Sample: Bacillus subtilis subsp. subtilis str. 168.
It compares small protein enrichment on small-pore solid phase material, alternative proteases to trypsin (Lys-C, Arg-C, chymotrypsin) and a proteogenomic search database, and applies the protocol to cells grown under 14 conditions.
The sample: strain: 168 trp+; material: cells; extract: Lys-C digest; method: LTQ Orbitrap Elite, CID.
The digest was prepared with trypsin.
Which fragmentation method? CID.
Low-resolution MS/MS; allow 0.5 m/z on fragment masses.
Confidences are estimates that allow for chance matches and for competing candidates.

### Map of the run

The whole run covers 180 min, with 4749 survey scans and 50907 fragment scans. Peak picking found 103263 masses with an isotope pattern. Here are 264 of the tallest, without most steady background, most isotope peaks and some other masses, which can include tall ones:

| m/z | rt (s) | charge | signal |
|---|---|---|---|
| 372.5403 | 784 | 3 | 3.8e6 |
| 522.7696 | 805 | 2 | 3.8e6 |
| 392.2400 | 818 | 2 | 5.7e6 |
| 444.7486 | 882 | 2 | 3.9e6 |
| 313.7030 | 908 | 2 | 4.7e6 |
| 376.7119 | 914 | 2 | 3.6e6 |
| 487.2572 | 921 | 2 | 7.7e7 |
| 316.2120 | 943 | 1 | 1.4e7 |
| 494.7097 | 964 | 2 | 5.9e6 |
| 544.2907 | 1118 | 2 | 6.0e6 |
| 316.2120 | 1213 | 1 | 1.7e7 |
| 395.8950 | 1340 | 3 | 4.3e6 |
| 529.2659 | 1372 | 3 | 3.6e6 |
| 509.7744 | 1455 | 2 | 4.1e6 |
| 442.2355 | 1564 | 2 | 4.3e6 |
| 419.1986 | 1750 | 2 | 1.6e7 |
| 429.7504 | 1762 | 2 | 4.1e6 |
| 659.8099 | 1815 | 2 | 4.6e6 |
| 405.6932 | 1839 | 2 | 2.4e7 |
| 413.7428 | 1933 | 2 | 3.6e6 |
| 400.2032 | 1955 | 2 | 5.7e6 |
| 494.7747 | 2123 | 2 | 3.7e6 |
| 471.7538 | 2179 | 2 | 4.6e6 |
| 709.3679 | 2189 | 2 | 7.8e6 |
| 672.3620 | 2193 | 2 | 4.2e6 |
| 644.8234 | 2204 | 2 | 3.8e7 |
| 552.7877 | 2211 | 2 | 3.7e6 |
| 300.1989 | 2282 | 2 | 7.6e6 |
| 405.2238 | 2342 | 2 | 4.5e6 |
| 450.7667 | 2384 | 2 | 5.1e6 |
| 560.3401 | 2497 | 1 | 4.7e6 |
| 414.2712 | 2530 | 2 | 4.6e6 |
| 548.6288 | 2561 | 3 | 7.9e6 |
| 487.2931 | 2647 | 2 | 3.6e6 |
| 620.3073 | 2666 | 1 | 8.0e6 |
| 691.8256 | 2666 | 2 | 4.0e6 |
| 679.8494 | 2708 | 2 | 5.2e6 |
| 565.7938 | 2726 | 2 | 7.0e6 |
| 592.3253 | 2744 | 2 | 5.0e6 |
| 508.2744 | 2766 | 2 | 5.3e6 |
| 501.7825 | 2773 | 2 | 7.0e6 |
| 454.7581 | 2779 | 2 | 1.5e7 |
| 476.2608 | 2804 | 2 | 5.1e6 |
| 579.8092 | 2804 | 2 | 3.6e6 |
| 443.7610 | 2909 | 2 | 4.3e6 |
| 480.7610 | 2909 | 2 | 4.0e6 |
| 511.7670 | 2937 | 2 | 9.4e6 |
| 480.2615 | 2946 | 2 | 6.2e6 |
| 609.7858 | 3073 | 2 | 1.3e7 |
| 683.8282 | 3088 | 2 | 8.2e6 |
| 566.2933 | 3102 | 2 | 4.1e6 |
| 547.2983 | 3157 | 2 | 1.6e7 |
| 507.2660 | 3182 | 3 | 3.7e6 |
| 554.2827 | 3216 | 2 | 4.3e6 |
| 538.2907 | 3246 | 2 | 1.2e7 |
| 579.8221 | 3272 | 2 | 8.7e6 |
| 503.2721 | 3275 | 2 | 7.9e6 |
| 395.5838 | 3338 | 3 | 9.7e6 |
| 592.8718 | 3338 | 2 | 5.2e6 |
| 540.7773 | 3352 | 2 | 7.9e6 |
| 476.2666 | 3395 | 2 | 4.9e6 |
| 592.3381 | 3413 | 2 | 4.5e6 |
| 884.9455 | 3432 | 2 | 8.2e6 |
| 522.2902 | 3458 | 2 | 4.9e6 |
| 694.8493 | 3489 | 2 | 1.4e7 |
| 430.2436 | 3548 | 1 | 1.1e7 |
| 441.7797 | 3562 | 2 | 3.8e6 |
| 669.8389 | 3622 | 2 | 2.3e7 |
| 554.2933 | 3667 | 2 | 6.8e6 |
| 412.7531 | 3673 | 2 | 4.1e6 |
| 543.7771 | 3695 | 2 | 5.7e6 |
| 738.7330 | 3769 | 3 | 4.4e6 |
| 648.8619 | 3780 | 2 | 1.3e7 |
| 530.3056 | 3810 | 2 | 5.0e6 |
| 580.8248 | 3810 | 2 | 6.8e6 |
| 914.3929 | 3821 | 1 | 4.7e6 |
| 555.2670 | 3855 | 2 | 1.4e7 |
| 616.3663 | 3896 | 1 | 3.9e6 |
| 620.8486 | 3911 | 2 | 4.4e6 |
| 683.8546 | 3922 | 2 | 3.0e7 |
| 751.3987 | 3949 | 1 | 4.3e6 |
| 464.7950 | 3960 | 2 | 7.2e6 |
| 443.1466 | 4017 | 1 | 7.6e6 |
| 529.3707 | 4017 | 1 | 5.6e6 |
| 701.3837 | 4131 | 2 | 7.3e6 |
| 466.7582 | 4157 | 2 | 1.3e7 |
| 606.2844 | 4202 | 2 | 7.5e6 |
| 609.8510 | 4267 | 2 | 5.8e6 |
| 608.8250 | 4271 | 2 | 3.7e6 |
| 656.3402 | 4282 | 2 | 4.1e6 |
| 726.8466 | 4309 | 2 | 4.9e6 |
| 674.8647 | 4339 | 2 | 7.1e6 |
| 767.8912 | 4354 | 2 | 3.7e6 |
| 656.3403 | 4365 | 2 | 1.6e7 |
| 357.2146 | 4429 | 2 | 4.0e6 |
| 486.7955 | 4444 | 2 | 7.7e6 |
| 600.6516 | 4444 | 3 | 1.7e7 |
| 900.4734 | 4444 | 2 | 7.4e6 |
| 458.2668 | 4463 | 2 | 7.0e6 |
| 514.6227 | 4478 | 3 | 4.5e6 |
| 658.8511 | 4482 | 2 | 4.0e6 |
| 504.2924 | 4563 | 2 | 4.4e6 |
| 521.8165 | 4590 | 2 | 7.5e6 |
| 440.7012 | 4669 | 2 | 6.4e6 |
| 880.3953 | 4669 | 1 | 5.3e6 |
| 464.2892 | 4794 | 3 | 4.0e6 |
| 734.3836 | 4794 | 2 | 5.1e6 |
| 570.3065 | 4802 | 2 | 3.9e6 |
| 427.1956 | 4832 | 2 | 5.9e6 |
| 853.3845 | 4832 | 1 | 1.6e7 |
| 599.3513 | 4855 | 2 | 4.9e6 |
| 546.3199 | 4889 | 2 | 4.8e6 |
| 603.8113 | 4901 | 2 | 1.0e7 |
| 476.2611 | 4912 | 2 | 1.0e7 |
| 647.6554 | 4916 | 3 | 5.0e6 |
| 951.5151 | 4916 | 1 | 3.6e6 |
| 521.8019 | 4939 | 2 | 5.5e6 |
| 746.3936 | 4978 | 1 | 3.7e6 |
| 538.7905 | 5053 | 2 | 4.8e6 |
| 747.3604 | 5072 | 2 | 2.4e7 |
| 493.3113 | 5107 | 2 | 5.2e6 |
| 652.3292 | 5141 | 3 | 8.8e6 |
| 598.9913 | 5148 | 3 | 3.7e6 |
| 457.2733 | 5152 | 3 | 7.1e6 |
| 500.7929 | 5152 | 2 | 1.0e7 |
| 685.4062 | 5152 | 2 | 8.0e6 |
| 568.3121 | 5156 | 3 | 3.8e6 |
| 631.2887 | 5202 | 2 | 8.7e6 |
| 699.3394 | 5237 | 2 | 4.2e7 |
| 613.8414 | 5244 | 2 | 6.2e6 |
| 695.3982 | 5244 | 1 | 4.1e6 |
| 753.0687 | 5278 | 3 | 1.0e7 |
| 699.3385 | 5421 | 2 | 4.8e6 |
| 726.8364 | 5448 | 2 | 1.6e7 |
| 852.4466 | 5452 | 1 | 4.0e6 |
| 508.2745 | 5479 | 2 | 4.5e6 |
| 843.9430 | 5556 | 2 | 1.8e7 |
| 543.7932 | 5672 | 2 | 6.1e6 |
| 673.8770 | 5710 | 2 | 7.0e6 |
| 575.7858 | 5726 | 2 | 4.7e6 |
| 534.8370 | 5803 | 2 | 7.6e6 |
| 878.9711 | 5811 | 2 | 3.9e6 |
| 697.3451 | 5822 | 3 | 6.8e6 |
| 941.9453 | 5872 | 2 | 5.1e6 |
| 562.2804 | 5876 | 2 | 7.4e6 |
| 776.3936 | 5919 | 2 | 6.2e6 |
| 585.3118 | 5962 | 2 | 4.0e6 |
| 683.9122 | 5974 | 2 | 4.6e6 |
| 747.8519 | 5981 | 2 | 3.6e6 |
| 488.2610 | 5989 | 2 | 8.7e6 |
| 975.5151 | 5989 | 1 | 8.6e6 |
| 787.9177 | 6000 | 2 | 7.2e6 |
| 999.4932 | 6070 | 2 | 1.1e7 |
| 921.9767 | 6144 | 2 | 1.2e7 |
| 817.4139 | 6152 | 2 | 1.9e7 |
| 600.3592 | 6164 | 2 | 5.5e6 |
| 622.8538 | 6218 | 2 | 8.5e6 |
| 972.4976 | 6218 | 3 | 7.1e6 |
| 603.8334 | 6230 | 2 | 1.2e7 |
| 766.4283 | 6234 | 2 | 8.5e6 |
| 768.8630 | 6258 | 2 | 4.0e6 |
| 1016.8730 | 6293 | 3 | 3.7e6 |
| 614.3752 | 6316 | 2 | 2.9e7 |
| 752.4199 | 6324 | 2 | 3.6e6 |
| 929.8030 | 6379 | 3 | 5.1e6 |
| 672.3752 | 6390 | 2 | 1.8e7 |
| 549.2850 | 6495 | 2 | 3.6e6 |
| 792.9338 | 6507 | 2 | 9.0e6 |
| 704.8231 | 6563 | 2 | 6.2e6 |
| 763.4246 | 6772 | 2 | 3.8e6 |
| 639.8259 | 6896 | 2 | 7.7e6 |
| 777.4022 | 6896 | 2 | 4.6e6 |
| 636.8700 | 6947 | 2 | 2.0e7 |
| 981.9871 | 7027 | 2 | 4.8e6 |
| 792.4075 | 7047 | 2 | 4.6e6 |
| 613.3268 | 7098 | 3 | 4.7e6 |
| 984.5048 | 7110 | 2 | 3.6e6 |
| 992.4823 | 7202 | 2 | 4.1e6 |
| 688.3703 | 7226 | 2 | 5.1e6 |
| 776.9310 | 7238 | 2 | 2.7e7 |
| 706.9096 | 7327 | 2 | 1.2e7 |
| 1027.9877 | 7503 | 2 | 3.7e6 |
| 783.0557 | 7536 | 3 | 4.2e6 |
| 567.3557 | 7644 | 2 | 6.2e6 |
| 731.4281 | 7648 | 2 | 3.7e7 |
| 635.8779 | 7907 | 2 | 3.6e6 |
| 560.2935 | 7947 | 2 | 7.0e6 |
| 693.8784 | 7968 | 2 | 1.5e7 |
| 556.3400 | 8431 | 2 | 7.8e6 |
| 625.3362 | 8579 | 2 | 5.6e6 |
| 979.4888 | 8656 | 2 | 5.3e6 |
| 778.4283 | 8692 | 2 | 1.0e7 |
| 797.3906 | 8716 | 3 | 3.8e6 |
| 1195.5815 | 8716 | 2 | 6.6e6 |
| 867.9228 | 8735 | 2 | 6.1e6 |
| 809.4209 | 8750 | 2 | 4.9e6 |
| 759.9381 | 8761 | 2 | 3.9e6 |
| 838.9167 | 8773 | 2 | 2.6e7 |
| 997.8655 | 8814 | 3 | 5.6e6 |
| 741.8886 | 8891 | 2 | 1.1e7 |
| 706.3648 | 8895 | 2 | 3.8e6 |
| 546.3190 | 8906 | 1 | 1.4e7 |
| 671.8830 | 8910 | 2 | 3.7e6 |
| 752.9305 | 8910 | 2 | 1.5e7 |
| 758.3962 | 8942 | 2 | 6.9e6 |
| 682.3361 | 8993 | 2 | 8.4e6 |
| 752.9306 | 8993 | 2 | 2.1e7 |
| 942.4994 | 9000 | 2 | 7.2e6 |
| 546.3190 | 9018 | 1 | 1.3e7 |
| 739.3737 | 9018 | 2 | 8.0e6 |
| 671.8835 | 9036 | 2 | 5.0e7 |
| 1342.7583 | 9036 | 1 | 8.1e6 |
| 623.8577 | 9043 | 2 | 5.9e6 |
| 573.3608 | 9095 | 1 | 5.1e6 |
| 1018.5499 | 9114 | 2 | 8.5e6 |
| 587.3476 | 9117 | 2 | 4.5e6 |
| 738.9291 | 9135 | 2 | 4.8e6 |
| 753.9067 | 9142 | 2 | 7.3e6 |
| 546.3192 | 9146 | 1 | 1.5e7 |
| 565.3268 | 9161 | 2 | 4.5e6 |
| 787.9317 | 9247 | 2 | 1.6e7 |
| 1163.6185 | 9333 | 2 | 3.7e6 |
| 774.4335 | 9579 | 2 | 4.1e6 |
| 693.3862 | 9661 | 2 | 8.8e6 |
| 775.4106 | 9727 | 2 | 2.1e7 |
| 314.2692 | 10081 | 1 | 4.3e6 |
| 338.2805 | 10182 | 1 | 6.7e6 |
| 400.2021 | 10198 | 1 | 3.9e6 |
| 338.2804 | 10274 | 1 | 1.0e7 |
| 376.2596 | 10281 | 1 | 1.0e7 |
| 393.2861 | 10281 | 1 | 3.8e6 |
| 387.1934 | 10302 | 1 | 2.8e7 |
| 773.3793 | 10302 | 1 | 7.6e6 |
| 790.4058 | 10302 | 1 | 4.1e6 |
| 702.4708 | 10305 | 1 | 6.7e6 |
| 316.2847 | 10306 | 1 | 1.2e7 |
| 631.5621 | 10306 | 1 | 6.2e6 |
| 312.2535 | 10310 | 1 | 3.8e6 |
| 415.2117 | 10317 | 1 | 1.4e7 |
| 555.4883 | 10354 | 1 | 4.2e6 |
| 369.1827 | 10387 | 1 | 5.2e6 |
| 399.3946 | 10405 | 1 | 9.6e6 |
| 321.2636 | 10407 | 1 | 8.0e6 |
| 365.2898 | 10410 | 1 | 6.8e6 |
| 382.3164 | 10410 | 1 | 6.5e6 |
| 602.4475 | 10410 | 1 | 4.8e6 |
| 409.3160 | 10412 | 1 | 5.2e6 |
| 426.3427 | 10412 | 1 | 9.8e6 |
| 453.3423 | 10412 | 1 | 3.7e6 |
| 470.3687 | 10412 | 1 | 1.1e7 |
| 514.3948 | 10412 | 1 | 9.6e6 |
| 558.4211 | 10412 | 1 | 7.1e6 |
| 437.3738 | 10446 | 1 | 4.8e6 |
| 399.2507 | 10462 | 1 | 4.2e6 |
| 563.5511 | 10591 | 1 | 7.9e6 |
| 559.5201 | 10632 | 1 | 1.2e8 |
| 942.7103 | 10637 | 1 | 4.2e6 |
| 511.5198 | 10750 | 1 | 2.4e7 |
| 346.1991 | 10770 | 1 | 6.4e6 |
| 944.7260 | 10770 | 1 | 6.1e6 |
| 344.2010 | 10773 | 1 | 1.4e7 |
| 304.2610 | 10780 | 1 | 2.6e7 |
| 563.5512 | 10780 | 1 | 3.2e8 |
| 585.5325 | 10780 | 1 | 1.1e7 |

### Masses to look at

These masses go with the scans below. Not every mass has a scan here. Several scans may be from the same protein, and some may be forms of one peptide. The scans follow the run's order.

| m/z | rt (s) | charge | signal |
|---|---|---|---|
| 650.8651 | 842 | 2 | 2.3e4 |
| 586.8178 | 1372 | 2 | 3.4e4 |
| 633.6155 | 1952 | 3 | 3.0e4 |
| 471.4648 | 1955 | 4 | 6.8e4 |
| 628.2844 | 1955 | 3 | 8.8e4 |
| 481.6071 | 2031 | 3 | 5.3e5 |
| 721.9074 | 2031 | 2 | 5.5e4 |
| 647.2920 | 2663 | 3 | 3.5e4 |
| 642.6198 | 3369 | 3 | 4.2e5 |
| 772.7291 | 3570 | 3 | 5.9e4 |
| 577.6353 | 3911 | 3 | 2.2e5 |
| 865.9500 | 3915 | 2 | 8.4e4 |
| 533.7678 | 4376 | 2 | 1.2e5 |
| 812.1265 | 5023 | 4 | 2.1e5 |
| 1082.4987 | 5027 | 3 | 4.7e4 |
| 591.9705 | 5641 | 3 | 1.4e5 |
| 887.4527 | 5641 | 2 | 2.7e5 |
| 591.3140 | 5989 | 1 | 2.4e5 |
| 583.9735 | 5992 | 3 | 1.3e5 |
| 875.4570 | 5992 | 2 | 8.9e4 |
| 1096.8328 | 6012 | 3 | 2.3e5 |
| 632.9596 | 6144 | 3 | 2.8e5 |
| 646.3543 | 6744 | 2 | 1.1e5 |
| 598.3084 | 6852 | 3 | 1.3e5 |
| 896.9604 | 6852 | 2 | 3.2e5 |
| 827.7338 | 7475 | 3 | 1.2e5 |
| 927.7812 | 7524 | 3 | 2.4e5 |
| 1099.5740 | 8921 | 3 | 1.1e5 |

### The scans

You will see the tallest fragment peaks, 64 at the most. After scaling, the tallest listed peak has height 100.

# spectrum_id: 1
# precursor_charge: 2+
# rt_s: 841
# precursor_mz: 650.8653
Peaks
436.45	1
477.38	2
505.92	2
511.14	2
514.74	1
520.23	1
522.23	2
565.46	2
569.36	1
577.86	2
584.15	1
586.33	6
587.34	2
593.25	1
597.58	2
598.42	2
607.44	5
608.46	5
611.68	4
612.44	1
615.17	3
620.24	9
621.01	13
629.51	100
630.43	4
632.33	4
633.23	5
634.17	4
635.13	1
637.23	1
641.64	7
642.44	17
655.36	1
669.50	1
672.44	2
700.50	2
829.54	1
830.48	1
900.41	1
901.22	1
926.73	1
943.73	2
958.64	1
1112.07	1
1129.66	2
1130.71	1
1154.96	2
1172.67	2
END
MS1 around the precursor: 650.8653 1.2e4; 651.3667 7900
Annotated peaks: -
Peptide: not identified

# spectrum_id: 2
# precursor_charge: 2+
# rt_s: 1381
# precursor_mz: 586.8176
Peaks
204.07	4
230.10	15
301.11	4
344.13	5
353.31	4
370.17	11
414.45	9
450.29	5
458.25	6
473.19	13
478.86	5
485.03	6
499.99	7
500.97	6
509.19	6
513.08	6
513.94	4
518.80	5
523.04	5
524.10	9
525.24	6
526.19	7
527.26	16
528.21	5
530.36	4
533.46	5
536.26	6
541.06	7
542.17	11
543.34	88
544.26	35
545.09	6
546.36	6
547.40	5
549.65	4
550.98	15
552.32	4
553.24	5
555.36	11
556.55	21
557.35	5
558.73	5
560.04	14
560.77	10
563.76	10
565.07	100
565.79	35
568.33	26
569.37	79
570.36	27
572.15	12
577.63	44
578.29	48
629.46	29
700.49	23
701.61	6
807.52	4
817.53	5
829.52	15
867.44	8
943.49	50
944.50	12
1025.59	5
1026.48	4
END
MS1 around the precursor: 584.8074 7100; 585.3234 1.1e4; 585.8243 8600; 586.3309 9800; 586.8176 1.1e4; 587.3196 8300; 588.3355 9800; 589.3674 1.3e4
Annotated peaks: 629.46 y5, 700.49 y6 +A, 829.52 y7 +E, 943.49 y8 +N, 230.10 b2 +TQ, 344.13 b3 +N, 473.19 b4 +E, 526.19 b5-H2O, 527.26 b5-NH3, 578.29 prec-H2O 2+, 528.21 b5-NH3 iso1, 701.61 y6 iso1, 944.50 y8 iso1
Peptide: TQNEAPK[Carbamyl]LTK
Posterior probability: 85%

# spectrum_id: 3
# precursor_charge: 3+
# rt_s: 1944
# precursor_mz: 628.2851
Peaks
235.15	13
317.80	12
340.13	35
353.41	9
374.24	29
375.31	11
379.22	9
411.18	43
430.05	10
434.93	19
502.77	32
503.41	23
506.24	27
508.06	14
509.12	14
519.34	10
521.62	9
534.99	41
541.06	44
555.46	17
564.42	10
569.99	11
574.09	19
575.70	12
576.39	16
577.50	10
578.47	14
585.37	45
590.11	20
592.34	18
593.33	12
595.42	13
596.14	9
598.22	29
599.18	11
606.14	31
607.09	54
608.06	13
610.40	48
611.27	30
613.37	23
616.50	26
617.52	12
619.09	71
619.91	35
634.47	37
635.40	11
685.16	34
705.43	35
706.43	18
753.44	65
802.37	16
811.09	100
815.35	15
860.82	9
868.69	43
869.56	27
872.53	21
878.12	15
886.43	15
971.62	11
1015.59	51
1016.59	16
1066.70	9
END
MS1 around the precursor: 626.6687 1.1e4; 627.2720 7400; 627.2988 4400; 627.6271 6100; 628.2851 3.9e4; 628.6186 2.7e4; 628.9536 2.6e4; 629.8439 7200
Annotated peaks: 374.24 y3 +ARK, 503.41 y4 +E, 634.47 y5 +M, 317.80 y5 2+, 705.43 y6 +A, 353.41 y6 2+, 868.69 y7 +Y, 534.99 y9 2+ +AE, 592.34 y10 2+ +D, 685.16 y12 2+ +GQ, 753.44 y13 2+ +H, 502.77 y13 3+, 811.09 y14 2+ +D, 541.06 y14 3+, 860.82 y15 2+ +V, 815.35 b7, 886.43 b8 +A, 1015.59 b9 +E, 590.11 b10 2+ +Y, 434.93 b8-H2O 2+ or y7 2+, 616.50 b11-H2O 2+ or y5-H2O, 635.40 y5 iso1, 706.43 y6 iso1, 869.56 y7 iso1, 1016.59 b9 iso1
Peptide: YVDHGQDAEYAMEARK
Posterior probability: 99%

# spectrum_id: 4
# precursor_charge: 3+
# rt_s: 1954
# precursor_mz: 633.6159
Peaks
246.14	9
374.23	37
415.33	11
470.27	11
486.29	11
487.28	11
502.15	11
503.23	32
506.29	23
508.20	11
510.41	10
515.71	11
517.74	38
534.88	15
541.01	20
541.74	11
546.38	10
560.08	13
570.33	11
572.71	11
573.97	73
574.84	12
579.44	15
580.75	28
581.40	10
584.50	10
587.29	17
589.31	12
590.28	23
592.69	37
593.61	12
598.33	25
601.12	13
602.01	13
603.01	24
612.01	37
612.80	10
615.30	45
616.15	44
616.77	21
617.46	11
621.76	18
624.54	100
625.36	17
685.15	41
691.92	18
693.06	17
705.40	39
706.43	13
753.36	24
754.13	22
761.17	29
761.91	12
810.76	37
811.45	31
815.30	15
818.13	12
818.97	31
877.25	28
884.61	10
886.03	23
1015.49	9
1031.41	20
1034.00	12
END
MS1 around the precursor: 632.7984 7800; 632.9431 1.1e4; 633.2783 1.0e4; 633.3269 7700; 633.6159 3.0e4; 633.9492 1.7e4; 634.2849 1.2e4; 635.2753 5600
Against scan 3, this peptide measures about 15.99 Da heavier. Shared peaks include scan 3's b7, b9, y3 and y4. Moved by the same mass, divided by the ion's charge: scan 3's y13 2+ to 761.17, y14 2+ to 818.97.
Annotated peaks: 374.23 y3 +ARK, 503.23 y4 +E, 761.17 y13 2+, 818.97 y14 2+ +D, 815.30 b7, 1015.49 b9 +AE, 508.20 b9 2+ or y13 3+
Peptide: YVDHGQDAEYAM[Oxidation]EARK
Posterior probability: 95%
Close rivals: YVDH[Oxidation]GQDAEYAMEARK 5%
Same sequence; the site is what is uncertain.

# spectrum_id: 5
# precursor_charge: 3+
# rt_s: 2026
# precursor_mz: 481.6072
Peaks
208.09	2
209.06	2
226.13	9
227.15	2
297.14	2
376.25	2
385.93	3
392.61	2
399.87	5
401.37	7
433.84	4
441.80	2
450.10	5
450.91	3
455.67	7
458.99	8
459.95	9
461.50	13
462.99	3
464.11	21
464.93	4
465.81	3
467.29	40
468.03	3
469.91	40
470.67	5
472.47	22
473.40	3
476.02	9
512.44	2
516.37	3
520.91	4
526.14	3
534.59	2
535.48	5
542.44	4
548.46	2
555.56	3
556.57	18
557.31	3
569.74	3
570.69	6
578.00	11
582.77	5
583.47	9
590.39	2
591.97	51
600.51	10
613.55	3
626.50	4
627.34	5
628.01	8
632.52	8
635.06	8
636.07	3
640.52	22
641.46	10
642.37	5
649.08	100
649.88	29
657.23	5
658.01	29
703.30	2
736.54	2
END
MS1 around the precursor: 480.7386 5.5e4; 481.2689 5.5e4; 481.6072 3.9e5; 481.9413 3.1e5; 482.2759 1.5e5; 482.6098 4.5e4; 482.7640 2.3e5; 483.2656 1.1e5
Annotated peaks: 516.37 y5, 600.51 y10 2+, 464.11 b7 2+, 556.57 b9 2+ +IA, 591.97 b10 2+ +A, 649.08 b11 2+ +N, 226.13 b2-H2O
Peptide: [Carbamyl]-TVIREREIAANK
Posterior probability: 90%

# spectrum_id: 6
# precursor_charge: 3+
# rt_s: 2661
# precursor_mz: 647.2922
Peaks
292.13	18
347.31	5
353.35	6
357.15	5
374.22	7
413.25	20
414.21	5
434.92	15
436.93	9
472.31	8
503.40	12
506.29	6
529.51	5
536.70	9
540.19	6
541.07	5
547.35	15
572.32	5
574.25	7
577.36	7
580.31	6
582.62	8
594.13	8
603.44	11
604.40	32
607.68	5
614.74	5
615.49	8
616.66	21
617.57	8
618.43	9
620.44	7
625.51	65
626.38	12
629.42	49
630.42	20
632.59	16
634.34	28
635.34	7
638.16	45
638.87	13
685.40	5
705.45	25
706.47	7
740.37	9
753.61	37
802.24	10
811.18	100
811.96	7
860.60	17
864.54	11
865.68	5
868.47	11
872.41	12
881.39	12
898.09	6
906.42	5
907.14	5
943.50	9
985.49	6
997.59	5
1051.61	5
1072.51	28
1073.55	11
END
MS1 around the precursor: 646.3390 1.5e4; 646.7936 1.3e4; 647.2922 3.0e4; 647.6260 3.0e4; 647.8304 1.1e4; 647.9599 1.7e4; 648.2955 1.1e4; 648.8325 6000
Against scan 3, the neutral mass is about 57.02 Da heavier. The peaks in common include scan 3's y4, y5, y6, y6 2+, y7, y13 2+, y14 2+ and y15 2+. Shifted by that mass, divided by the ion's charge: scan 3's b7 to 872.41, b8 to 943.50, b9 to 1072.51, b10 2+ to 618.43.
Annotated peaks: 374.22 y3 +ARK, 503.40 y4 +E, 634.34 y5 +M, 705.45 y6 +A, 353.35 y6 2+, 868.47 y7 +Y, 434.92 y7 2+, 997.59 y8 +E, 753.61 y13 2+, 811.18 y14 2+ +D, 860.60 y15 2+ +V, 572.32 b4, 629.42 b5 +G, 872.41 b7 +QD, 436.93 b7 2+, 943.50 b8 +A, 472.31 b8 2+, 1072.51 b9 +E, 536.70 b9 2+, 618.43 b10 2+ +Y, 740.37 b6-NH3, 292.13 a2, 630.42 b5 iso1, 635.34 y5 iso1, 706.47 y6 iso1, 1073.55 b9 iso1
Peptide: [Carbamidomethyl]-YVDHGQDAEYAMEARK
Posterior probability: 90%

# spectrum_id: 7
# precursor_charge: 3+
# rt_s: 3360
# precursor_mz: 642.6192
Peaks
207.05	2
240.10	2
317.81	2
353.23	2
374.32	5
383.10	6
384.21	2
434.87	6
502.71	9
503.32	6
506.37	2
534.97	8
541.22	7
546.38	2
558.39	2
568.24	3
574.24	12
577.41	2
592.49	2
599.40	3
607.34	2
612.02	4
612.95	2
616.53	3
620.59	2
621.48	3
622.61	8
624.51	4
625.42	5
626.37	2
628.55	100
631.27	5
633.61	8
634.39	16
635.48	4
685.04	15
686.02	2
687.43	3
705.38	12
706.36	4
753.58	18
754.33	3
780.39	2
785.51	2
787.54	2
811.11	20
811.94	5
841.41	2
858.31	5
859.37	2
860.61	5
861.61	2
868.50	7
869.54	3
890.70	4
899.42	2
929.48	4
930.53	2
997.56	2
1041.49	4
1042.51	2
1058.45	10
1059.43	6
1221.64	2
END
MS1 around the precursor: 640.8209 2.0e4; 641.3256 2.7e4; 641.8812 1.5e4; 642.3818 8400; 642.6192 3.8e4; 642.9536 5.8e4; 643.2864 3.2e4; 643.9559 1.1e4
Relative to scan 6, the neutral mass is about 14.02 Da lighter. Recurring here: scan 6's y6, y6 2+, y7, y7 2+, y8, y13 2+, y14 2+ and y15 2+. Moved by the same mass: scan 6's b7 to 858.31, b8 to 929.48, b9 to 1058.45.
Annotated peaks: 374.32 y3 +ARK, 503.32 y4 +E, 634.39 y5 +M, 317.81 y5 2+, 705.38 y6 +A, 353.23 y6 2+, 868.50 y7 +Y, 434.87 y7 2+, 997.56 y8 +E, 534.97 y9 2+ +A, 685.04 y12 2+ +GQD, 753.58 y13 2+ +H, 502.71 y13 3+, 811.11 y14 2+ +D, 860.61 y15 2+ +V, 574.24 y15 3+, 207.05 b1 +[Carbamyl]-Y, 858.31 b7, 929.48 b8 +A, 1058.45 b9 +E, 1221.64 b10 +Y, 687.43 y6-H2O, 635.48 y5 iso1, 706.36 y6 iso1, 859.37 b7 iso1, 869.54 y7 iso1, 930.53 b8 iso1, 1059.43 b9 iso1
Peptide: [Carbamyl]-YVDHGQDAEYAMEARK
Posterior probability: 85%

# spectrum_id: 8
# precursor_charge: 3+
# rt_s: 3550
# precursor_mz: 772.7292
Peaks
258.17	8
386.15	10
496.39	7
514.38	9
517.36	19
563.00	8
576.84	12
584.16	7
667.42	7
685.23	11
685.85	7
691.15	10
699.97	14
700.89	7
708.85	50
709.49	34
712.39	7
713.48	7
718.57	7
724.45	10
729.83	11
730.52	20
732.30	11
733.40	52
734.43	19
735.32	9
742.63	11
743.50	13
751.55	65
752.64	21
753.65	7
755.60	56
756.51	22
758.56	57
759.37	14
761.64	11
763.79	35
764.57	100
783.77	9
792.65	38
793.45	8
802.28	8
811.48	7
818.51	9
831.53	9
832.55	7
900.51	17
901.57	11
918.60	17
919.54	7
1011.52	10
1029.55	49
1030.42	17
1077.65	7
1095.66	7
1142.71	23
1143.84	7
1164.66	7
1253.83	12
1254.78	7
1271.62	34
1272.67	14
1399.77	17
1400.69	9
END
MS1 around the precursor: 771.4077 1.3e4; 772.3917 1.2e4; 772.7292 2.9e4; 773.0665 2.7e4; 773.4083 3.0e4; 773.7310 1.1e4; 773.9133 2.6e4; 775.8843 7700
Annotated peaks: 733.40 y6, 1077.65 y9 +KTD, 1164.66 y10 +S, 699.97 y12 2+ +PH, 743.50 y13 2+ +S, 732.30 b6, 831.53 b7 +V, 918.60 b8 +S, 576.84 b10 2+ +PH, 792.65 b14 2+, 900.51 b8-H2O, 734.43 y6 iso1, 901.57 b8-H2O iso1, 919.54 b8 iso1
Peptide: [Carbamyl]-RLGYQAVSPHSKTDPFENVK
Posterior probability: 30%

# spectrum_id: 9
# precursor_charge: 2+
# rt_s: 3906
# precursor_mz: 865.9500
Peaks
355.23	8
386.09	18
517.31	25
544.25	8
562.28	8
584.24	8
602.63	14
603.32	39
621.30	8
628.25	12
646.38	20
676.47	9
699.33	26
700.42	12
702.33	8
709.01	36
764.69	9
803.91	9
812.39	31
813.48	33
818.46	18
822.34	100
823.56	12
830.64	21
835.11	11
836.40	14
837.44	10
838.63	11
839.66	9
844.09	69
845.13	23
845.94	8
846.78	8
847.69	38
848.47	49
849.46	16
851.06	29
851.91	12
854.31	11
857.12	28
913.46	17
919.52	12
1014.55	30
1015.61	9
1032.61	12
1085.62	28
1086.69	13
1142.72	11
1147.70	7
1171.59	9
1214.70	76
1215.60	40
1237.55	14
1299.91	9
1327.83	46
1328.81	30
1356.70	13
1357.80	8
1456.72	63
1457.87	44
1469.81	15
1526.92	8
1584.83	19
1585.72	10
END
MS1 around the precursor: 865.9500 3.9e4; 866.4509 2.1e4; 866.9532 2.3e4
Annotated peaks: 517.31 y4, 646.38 y5 +E, 818.46 y7 +TA, 919.52 y8 +T, 1032.61 y9 +L, 1147.70 y10 +D, 709.01 y12 2+ +IR, 830.64 y14 2+ +NE, 584.24 b5, 699.33 b6 +D, 812.39 b7 +L, 913.46 b8 +T, 1014.55 b9 +T, 1085.62 b10 +A, 1214.70 b11 +E, 1327.83 b12 +I, 1456.72 b13 +E, 1584.83 b14 +Q, 857.12 prec-H2O 2+, 1015.61 b9 iso1, 1086.69 b10 iso1, 1215.60 b11 iso1, 1328.81 b12 iso1, 1457.87 b13 iso1, 1585.72 b14 iso1
Peptide: ANEIRDLTTAEIEQK
Posterior probability: 99%

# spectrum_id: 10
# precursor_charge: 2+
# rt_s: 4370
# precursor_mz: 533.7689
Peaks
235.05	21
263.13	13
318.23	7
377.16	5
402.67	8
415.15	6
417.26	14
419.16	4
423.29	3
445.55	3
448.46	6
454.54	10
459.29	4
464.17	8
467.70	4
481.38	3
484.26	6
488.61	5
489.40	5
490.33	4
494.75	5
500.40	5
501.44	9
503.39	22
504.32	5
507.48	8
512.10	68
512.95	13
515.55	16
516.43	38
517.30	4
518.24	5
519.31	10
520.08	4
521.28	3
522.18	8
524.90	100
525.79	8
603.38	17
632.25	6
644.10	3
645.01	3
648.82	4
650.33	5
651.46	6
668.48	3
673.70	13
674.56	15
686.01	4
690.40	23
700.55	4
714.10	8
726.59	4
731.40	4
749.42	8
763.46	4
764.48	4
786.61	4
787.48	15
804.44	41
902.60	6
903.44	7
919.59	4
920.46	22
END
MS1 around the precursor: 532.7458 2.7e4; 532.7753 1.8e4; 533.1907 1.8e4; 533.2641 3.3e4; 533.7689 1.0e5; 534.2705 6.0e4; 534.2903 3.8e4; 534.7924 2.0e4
Annotated peaks: 318.23 y2 +K[Carbamyl]K, 417.26 y3 +V, 603.38 y4 +W, 690.40 y5 +S, 804.44 y6 +N, 263.13 b2 +DF, 377.16 b3 +N, 464.17 b4 +S, 650.33 b5 +W, 749.42 b6 +V, 920.46 b7 +K[Carbamyl], 787.48 y6-NH3, 632.25 b5-H2O, 731.40 b6-H2O, 903.44 b7-NH3, 235.05 a2, 524.90 prec-H2O 2+
Peptide: DFNSWVK[Carbamyl]K
Posterior probability: 90%

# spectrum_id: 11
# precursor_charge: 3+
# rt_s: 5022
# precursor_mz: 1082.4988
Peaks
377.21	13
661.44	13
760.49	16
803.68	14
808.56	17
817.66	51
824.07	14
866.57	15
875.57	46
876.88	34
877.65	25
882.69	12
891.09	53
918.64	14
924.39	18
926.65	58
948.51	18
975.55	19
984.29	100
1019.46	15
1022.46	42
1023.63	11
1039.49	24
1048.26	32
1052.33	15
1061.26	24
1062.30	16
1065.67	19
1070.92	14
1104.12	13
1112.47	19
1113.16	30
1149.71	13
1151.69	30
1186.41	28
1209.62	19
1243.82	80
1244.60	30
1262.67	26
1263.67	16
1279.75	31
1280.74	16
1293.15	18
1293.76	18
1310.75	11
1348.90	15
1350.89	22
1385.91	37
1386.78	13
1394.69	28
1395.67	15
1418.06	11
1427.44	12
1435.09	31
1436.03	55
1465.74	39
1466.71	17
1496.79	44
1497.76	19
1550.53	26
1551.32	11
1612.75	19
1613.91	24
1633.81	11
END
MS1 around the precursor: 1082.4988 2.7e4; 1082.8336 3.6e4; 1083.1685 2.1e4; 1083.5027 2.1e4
Annotated peaks: 377.21 y3 +TEK, 661.44 y6 +NAV, 760.49 y7 +V, 875.57 y8 +D, 1022.46 y9 +F, 1151.69 y10 +E, 1279.75 y11 +Q, 1394.69 y12 +D, 1465.74 y13 +A, 1612.75 y14 +F, 1019.46 y18 2+, 1149.71 y20 2+ +NF, 1348.90 y24 2+, 948.51 b9, 1209.62 b11 +NF, 1310.75 b12 +T, 1496.79 b14 +GE, 1633.81 b15 +H, 817.66 b15 2+, 891.09 b16 2+ +F, 926.65 b17 2+ +A, 984.29 b18 2+ +D, 1048.26 b19 2+ +Q, 1112.47 b20 2+ +E, 1186.41 b21 2+ +F, 1243.82 b22 2+ +D, 1293.15 b23 2+ +V, 1385.91 b25 2+ +NA, 924.39 b25 3+, 1435.09 b26 2+ +V, 1550.53 b28 2+ +TE, 1262.67 y11-NH3, 866.57 y15-H2O 2+, 808.56 b15-H2O 2+, 1023.63 y9 iso1, 1263.67 y11-NH3 iso1, 1280.74 y11 iso1, 1395.67 y12 iso1, 1466.71 y13 iso1, 1497.76 b14 iso1
Peptide: VGTYEGRNANFTGEHFADQEFDVNAVTEK
Posterior probability: 99%

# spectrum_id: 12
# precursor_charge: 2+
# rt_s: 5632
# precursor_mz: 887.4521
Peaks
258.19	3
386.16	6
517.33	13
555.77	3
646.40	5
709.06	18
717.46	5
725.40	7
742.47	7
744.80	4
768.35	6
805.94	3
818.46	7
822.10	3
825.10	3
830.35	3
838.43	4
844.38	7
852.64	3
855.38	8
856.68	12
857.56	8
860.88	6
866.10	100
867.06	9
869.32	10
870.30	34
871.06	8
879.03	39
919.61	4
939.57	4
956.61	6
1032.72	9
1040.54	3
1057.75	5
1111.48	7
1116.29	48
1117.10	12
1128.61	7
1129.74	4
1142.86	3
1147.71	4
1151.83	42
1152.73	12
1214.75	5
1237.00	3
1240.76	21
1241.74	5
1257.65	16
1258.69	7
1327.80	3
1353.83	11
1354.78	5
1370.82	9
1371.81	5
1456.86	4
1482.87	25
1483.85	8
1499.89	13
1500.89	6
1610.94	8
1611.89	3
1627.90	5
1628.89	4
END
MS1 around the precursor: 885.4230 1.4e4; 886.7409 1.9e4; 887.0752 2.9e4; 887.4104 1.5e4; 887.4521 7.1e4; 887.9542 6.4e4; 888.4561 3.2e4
Relative to scan 9, this peptide measures about 43.00 Da heavier. The peaks in common include that scan's y4, y5, y7, y8, y9, y10 and y12 2+. Moved by the same mass: that scan's b6 to 742.47, b7 to 855.38, b8 to 956.61, b9 to 1057.75, b10 to 1128.61.
Annotated peaks: 517.33 y4, 646.40 y5 +E, 717.46 y6 +A, 818.46 y7 +T, 919.61 y8 +T, 1032.72 y9 +L, 1147.71 y10 +D, 709.06 y12 2+ +IR, 742.47 b6, 855.38 b7 +L, 956.61 b8 +T, 1057.75 b9 +T, 1128.61 b10 +A, 1257.65 b11 +E, 1370.82 b12 +I, 1499.89 b13 +E, 1627.90 b14 +Q, 258.19 y2-NH3, 386.16 y3-H2O, 725.40 b6-NH3, 838.43 b7-NH3, 939.57 b8-NH3, 1040.54 b9-NH3, 1111.48 b10-NH3, 1240.76 b11-NH3, 1353.83 b12-NH3, 1482.87 b13-NH3, 1610.94 b14-NH3, 1241.74 b11-NH3 iso1, 1258.69 b11 iso1, 1354.78 b12-NH3 iso1, 1371.81 b12 iso1, 1483.85 b13-NH3 iso1, 1500.89 b13 iso1, 1611.89 b14-NH3 iso1, 1628.89 b14 iso1
Peptide: [Carbamyl]-ANEIRDLTTAEIEQK
Posterior probability: 90%

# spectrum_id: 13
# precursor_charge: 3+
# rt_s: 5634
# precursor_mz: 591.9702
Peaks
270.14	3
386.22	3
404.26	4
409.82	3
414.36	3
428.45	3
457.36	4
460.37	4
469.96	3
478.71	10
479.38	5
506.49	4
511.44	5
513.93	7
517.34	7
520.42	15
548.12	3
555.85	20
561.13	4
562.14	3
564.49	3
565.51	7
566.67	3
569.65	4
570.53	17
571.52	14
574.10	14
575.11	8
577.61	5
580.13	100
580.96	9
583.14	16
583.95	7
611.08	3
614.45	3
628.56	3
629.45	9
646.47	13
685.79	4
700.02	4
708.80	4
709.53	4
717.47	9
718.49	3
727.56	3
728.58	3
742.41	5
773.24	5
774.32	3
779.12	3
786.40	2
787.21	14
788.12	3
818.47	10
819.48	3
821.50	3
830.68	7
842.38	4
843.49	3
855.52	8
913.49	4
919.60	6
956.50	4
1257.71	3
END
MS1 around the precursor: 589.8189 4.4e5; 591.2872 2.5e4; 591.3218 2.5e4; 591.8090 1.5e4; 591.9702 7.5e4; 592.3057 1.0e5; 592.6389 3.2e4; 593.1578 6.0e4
The same neutral mass as scan 12, in a different charge state and at about the same time. The peaks in common include that scan's b7, b8, b11, y4, y5, y6, y7 and y8.
Annotated peaks: 404.26 y3 +EQK, 517.34 y4 +I, 646.47 y5 +E, 717.47 y6 +A, 818.47 y7 +T, 409.82 y7 2+, 919.60 y8 +T, 460.37 y8 2+, 574.10 y10 2+ +DL, 830.68 y14 2+, 742.41 b6, 855.52 b7 +L, 428.45 b7 2+, 956.50 b8 +T, 478.71 b8 2+, 1257.71 b11 +TAE, 629.45 b11 2+, 520.42 b9-H2O 2+, 555.85 b10-H2O 2+, 718.49 y6 iso1, 819.48 y7 iso1
Peptide: [Carbamyl]-ANEIRDLTTAEIEQK
Posterior probability: 85%

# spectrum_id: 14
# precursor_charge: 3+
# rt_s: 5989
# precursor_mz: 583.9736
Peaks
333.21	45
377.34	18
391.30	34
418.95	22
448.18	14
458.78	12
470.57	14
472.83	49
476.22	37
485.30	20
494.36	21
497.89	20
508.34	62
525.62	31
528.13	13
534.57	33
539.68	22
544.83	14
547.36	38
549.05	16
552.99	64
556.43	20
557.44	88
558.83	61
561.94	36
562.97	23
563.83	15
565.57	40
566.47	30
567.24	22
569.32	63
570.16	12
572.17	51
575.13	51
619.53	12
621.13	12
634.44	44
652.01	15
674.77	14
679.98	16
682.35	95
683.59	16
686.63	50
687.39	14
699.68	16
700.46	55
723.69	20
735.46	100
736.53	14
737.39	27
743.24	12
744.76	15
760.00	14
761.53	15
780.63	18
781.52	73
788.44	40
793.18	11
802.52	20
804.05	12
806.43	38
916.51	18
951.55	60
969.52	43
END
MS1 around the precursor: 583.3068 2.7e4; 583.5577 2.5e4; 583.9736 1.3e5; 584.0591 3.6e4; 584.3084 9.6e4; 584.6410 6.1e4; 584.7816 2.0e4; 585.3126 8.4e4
Annotated peaks: 333.21 y2 +WK, 448.18 y3 +D, 547.36 y4 +V, 634.44 y5 +S, 735.46 y6 +T, 806.43 y7 +A, 969.52 y8 +Y, 485.30 y8 2+, 682.35 b6, 781.52 b7 +V, 391.30 b7 2+, 472.83 b8 2+ +Y, 508.34 b9 2+ +A, 558.83 b10 2+ +T, 652.01 b12 2+ +SV, 802.52 b14 2+ +DW, 736.53 y6 iso1
Peptide: DKEPLVVYATSVDWK
Posterior probability: 99%

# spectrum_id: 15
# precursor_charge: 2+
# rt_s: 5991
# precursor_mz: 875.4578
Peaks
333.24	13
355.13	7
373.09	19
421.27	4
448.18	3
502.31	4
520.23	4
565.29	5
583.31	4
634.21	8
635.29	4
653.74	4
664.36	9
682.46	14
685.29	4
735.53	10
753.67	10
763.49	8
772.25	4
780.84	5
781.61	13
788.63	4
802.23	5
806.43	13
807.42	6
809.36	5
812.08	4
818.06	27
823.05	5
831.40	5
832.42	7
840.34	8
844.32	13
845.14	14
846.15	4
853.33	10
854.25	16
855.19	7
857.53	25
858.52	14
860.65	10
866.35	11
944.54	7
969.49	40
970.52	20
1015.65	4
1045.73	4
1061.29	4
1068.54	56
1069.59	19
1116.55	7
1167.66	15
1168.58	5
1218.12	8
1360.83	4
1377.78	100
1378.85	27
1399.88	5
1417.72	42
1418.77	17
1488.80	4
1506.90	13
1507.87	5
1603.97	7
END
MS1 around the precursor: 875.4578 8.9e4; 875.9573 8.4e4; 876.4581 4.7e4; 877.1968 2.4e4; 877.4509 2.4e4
The same neutral mass as scan 14, in a different charge state and at about the same time. Shared peaks include that scan's b6, b7, y2, y3, y5, y6, y7 and y8.
Annotated peaks: 333.24 y2 +WK, 448.18 y3 +D, 634.21 y5 +SV, 735.53 y6 +T, 806.43 y7 +A, 969.49 y8 +Y, 1068.54 y9 +V, 1167.66 y10 +V, 1377.78 y12 +PL, 1506.90 y13 +E, 818.06 y14 2+ +K, 373.09 b3 +DKE, 583.31 b5 +PL, 682.46 b6 +V, 781.61 b7 +V, 944.54 b8 +Y, 1015.65 b9 +A, 1116.55 b10 +T, 1417.72 b13 +SVD, 1603.97 b14 +W, 1360.83 y12-NH3, 1488.80 y13-H2O, 355.13 b3-H2O, 565.29 b5-H2O, 664.36 b6-H2O, 763.49 b7-H2O, 1399.88 b13-H2O, 866.35 prec-H2O 2+, 635.29 y5 iso1, 807.42 y7 iso1, 970.52 y8 iso1, 1069.59 y9 iso1, 1168.58 y10 iso1, 1378.85 y12 iso1, 1418.77 b13 iso1, 1507.87 y13 iso1
Peptide: DKEPLVVYATSVDWK
Posterior probability: 99%

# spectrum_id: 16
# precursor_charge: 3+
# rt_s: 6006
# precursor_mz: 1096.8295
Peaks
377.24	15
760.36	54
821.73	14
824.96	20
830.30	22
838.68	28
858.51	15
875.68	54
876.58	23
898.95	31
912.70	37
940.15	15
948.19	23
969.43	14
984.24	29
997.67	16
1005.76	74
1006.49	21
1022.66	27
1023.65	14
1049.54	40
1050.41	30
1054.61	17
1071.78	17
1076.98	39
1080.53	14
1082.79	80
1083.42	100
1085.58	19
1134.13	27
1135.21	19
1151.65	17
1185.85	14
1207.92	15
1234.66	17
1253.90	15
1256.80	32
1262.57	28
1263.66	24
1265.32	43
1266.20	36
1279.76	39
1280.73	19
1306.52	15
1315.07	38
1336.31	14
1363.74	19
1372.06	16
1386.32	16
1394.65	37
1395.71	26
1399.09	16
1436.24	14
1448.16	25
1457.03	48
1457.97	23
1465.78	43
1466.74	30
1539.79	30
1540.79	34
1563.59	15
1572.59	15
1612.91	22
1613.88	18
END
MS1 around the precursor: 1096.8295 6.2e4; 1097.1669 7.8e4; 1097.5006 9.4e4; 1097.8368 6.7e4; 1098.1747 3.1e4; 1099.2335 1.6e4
Annotated peaks: -
Peptide: no reliable match

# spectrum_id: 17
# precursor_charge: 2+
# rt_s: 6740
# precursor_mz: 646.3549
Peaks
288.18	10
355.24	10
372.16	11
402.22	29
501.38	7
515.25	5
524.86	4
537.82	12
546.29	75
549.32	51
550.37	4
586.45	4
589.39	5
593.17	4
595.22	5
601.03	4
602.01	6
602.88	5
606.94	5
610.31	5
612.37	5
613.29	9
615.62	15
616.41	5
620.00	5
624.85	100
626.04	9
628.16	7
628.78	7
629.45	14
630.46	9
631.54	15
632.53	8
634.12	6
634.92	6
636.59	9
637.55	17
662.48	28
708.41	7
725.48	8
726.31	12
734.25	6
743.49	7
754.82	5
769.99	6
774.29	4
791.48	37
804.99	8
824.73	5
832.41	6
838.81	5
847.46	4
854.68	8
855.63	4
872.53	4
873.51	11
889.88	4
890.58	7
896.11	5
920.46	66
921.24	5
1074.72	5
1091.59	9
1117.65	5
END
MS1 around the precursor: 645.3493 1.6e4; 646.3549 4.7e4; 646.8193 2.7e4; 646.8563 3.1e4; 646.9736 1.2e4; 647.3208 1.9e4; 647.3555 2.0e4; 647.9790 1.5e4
Annotated peaks: -
Peptide: none found

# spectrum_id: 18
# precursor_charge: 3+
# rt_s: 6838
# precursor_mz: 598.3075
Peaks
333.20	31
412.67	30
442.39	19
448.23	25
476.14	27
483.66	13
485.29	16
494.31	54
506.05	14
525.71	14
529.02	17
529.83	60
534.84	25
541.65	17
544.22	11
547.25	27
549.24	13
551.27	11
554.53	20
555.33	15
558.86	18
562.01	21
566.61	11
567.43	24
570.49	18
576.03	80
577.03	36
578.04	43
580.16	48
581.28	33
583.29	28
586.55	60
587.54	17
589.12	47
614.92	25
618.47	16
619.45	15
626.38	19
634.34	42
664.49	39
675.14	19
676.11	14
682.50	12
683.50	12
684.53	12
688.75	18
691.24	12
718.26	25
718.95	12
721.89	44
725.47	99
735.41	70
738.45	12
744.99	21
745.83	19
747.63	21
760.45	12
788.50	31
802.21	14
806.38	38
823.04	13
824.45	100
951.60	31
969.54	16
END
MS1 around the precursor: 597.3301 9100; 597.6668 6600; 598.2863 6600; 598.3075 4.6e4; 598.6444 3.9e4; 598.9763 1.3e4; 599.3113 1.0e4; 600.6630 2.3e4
Compared with scan 15, the neutral mass is about 43.00 Da heavier. Recurring here: that scan's y2, y3, y5, y6 and y7. Moved by the same mass: scan 15's b5 to 626.38, b6 to 725.47, b7 to 824.45.
Annotated peaks: 333.20 y2 +WK, 448.23 y3 +D, 547.25 y4 +V, 634.34 y5 +S, 735.41 y6 +T, 806.38 y7 +A, 534.84 y9 2+ +VY, 626.38 b5, 725.47 b6 +V, 824.45 b7 +V, 412.67 b7 2+, 494.31 b8 2+ +Y, 529.83 b9 2+ +A, 580.16 b10 2+ +T, 485.29 y8 2+ or b8-H2O 2+, 969.54 y8 or b8-H2O
Peptide: [Carbamyl]-DKEPLVVYATSVDWK
Posterior probability: 55%
Close rivals: DK[Carbamyl]EPLVVYATSVDWK 10%
Same sequence; the site is what is uncertain.

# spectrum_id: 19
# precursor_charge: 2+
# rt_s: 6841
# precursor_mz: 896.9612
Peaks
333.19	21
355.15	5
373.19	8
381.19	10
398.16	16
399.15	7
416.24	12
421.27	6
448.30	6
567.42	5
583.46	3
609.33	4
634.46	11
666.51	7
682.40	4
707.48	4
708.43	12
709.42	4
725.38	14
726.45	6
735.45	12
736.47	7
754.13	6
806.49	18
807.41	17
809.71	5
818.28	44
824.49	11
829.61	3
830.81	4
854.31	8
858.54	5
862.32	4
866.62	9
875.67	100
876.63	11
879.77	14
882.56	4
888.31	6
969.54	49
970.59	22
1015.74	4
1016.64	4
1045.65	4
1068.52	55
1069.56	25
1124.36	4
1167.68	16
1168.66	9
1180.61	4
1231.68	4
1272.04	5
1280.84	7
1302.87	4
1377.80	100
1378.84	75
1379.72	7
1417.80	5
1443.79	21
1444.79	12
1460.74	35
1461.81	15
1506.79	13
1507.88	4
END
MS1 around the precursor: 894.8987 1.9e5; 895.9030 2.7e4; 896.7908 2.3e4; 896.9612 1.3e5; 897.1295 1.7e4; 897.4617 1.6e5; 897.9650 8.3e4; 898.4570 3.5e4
Compared with scan 15, the neutral mass is about 43.01 Da heavier. Shared peaks include that scan's y6, y7, y8, y9, y10, y12, y13 and y14 2+. Shifted by that mass: scan 15's b3 to 416.24, b6 to 725.38, b7 to 824.49, b13 to 1460.74.
Annotated peaks: 333.19 y2 +WK, 448.30 y3 +D, 634.46 y5 +SV, 735.45 y6 +T, 806.49 y7 +A, 969.54 y8 +Y, 1068.52 y9 +V, 1167.68 y10 +V, 1280.84 y11 +L, 1377.80 y12 +P, 1506.79 y13 +E, 754.13 y13 2+, 818.28 y14 2+ +K, 416.24 b3 +[Carbamyl]-DKE, 725.38 b6 +PLV, 824.49 b7 +V, 1460.74 b13, 398.16 b3-H2O, 609.33 b5-NH3, 707.48 b6-H2O, 708.43 b6-NH3, 1443.79 b13-NH3, 709.42 b6-NH3 iso1, 726.45 b6 iso1, 736.47 y6 iso1, 970.59 y8 iso1, 1069.56 y9 iso1, 1168.66 y10 iso1, 1378.84 y12 iso1, 1444.79 b13-NH3 iso1, 1461.81 b13 iso1, 1507.88 y13 iso1
Peptide: [Carbamyl]-DKEPLVVYATSVDWK
Posterior probability: 85%

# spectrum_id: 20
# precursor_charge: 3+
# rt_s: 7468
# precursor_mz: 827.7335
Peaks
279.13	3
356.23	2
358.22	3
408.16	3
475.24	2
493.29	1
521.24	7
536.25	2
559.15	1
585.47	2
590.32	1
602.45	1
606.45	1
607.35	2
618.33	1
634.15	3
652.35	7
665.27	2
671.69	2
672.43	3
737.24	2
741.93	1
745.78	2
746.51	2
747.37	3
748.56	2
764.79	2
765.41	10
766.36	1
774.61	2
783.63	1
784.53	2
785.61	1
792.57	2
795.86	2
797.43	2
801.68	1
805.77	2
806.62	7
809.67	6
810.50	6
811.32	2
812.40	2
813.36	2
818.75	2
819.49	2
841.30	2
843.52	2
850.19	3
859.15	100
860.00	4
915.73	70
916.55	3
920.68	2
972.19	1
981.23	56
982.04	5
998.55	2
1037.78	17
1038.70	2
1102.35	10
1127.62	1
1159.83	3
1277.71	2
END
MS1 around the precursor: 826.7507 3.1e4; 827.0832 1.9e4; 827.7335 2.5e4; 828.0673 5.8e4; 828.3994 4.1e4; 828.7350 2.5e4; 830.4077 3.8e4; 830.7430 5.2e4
Annotated peaks: 672.43 y6, 819.49 y7 +F, 1277.71 y11, 810.50 y14 2+ +ENV, 859.15 y15 2+ +P, 915.73 y16 2+ +L, 981.23 y17 2+ +M, 1037.78 y18 2+ +L, 1102.35 y19 2+ +E, 279.13 b2 +YD, 408.16 b3 +E, 521.24 b4 +L, 652.35 b5 +M, 765.41 b6 +L, 747.37 b6-H2O, 766.36 b6 iso1
Peptide: YDELMLPENVDELTFSSTHLK
Posterior probability: 99%

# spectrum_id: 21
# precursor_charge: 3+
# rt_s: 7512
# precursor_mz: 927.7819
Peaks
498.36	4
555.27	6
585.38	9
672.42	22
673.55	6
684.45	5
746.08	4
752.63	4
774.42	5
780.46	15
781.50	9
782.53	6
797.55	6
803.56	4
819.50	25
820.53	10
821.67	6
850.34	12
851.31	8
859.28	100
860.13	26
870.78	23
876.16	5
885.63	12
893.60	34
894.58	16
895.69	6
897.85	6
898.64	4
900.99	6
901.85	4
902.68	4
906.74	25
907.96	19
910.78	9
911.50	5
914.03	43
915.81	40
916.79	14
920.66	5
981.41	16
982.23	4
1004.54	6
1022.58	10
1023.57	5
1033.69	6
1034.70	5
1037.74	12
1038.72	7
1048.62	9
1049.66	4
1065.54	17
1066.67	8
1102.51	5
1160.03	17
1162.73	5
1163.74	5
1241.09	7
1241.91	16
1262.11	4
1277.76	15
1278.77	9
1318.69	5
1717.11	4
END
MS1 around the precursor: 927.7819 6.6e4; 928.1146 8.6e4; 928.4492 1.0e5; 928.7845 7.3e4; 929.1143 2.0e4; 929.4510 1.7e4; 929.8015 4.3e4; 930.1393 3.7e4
Compared with scan 20, this peptide measures about 300.15 Da heavier. Recurring here: scan 20's y6, y7, y11, y15 2+, y16 2+, y17 2+ and y18 2+. Shifted by that mass: that scan's b6 to 1065.54 (b8 here).
Annotated peaks: 498.36 y4, 585.38 y5 +S, 672.42 y6 +S, 819.50 y7 +F, 920.66 y8 +T, 1033.69 y9 +L, 1277.76 y11 +DE, 746.08 y13 2+ +NV, 859.28 y15 2+ +PE, 915.81 y16 2+ +L, 981.41 y17 2+ +M, 1037.74 y18 2+ +L, 1160.03 y20 2+ +DE, 1241.09 y21 2+ +Y, 870.78 y22 3+ +K, 1065.54 b8, 906.74 y16-H2O 2+, 673.55 y6 iso1, 820.53 y7 iso1, 1034.70 y9 iso1, 1066.67 b8 iso1, 1278.77 y11 iso1
Peptide: [Carbamyl]-EKYDELMLPENVDELTFSSTHLK
Posterior probability: 60%
Close rivals: EK[Carbamyl]YDELMLPENVDELTFSSTHLK 20%
Same sequence; the site is what is uncertain.

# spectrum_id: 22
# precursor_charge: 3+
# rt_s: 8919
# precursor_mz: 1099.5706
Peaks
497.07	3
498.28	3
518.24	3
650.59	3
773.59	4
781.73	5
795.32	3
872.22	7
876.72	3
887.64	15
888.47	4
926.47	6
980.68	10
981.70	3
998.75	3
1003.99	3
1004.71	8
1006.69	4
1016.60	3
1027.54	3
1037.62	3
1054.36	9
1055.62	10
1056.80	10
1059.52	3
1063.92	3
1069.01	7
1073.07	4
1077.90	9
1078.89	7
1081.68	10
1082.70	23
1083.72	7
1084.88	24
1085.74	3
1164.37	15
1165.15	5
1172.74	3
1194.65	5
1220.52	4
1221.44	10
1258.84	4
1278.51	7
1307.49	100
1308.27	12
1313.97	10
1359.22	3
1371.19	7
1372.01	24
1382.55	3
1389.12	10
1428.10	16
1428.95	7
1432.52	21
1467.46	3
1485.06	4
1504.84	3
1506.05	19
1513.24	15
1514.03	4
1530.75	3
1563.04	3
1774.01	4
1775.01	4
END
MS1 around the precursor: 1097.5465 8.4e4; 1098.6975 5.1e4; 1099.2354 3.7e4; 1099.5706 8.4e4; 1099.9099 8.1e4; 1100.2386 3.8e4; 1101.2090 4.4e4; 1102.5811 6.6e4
Annotated peaks: 773.59 y6, 1084.88 y9 +PVD, 1016.60 y17 2+, 1073.07 y18 2+ +I, 1194.65 y20 2+ +QD, 1307.49 y22 2+ +PE, 1432.52 y24 2+ +SY, 1506.05 y25 2+ +F, 1389.12 b23 2+ or y23 2+, 1085.74 y9 iso1
Peptide: WVFSYPEQDIETVNYLN[Deamidated]IPVDRPILFK
Posterior probability: 55%
Close rivals: WVFSYPEQDIETVN[Deamidated]YLNIPVDRPILFK 30%
Same sequence; the site is what is uncertain.

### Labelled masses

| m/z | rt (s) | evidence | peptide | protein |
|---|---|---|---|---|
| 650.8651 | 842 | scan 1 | no label | - |
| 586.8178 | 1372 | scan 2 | TQNEAPK[Carbamyl]LTK | qoxA |
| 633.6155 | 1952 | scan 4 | YVDHGQDAEYAM[Oxidation]EARK (site uncertain) | qoxA |
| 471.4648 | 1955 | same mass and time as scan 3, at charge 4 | YVDHGQDAEYAMEARK | qoxA |
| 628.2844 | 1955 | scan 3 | YVDHGQDAEYAMEARK | qoxA |
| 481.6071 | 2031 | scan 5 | [Carbamyl]-TVIREREIAANK | rpmC |
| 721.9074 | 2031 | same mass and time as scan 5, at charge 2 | [Carbamyl]-TVIREREIAANK | rpmC |
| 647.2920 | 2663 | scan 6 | [Carbamidomethyl]-YVDHGQDAEYAMEARK | qoxA |
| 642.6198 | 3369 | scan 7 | [Carbamyl]-YVDHGQDAEYAMEARK | qoxA |
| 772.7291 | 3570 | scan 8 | [Carbamyl]-RLGYQAVSPHSKTDPFENVK (only a guess) | qoxA, if the peptide is right |
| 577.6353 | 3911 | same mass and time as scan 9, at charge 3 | ANEIRDLTTAEIEQK | rpmC |
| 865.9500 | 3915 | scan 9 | ANEIRDLTTAEIEQK | rpmC |
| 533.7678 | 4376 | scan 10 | DFNSWVK[Carbamyl]K | qoxA |
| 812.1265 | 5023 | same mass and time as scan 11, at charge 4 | VGTYEGRNANFTGEHFADQEFDVNAVTEK | qoxA |
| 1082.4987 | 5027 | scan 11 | VGTYEGRNANFTGEHFADQEFDVNAVTEK | qoxA |
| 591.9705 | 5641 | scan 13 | [Carbamyl]-ANEIRDLTTAEIEQK | rpmC |
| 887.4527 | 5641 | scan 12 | [Carbamyl]-ANEIRDLTTAEIEQK | rpmC |
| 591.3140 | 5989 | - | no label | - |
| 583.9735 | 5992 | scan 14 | DKEPLVVYATSVDWK | qoxA |
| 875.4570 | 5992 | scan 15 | DKEPLVVYATSVDWK | qoxA |
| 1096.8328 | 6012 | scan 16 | no label | - |
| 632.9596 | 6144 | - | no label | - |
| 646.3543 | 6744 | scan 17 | no label | - |
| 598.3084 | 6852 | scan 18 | [Carbamyl]-DKEPLVVYATSVDWK (uncertain) | qoxA, if the peptide is right |
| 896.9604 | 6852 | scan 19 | [Carbamyl]-DKEPLVVYATSVDWK | qoxA |
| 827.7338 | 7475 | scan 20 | YDELMLPENVDELTFSSTHLK | qoxA |
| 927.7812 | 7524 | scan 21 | [Carbamyl]-EKYDELMLPENVDELTFSSTHLK (uncertain) | qoxA, if the peptide is right |
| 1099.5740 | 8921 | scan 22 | WVFSYPEQDIETVNYLN[Deamidated]IPVDRPILFK (site uncertain) | qoxA |

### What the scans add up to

- Scans 2, 3, 4, 6, 7, 10, 11, 14, 15, 19, 20 and 22: 7 peptides of Quinol oxidase subunit 2 (qoxA, P34957). These scans cover residues 127-168, 204-250 and 253-289 of its 321 residues. Scans 8, 18 and 21 may belong here too.
- Scans 5, 9, 12 and 13: 2 peptides of Large ribosomal subunit protein uL29 (rpmC, P12873). These scans cover residues 3-17 and 55-66 of its 66 residues.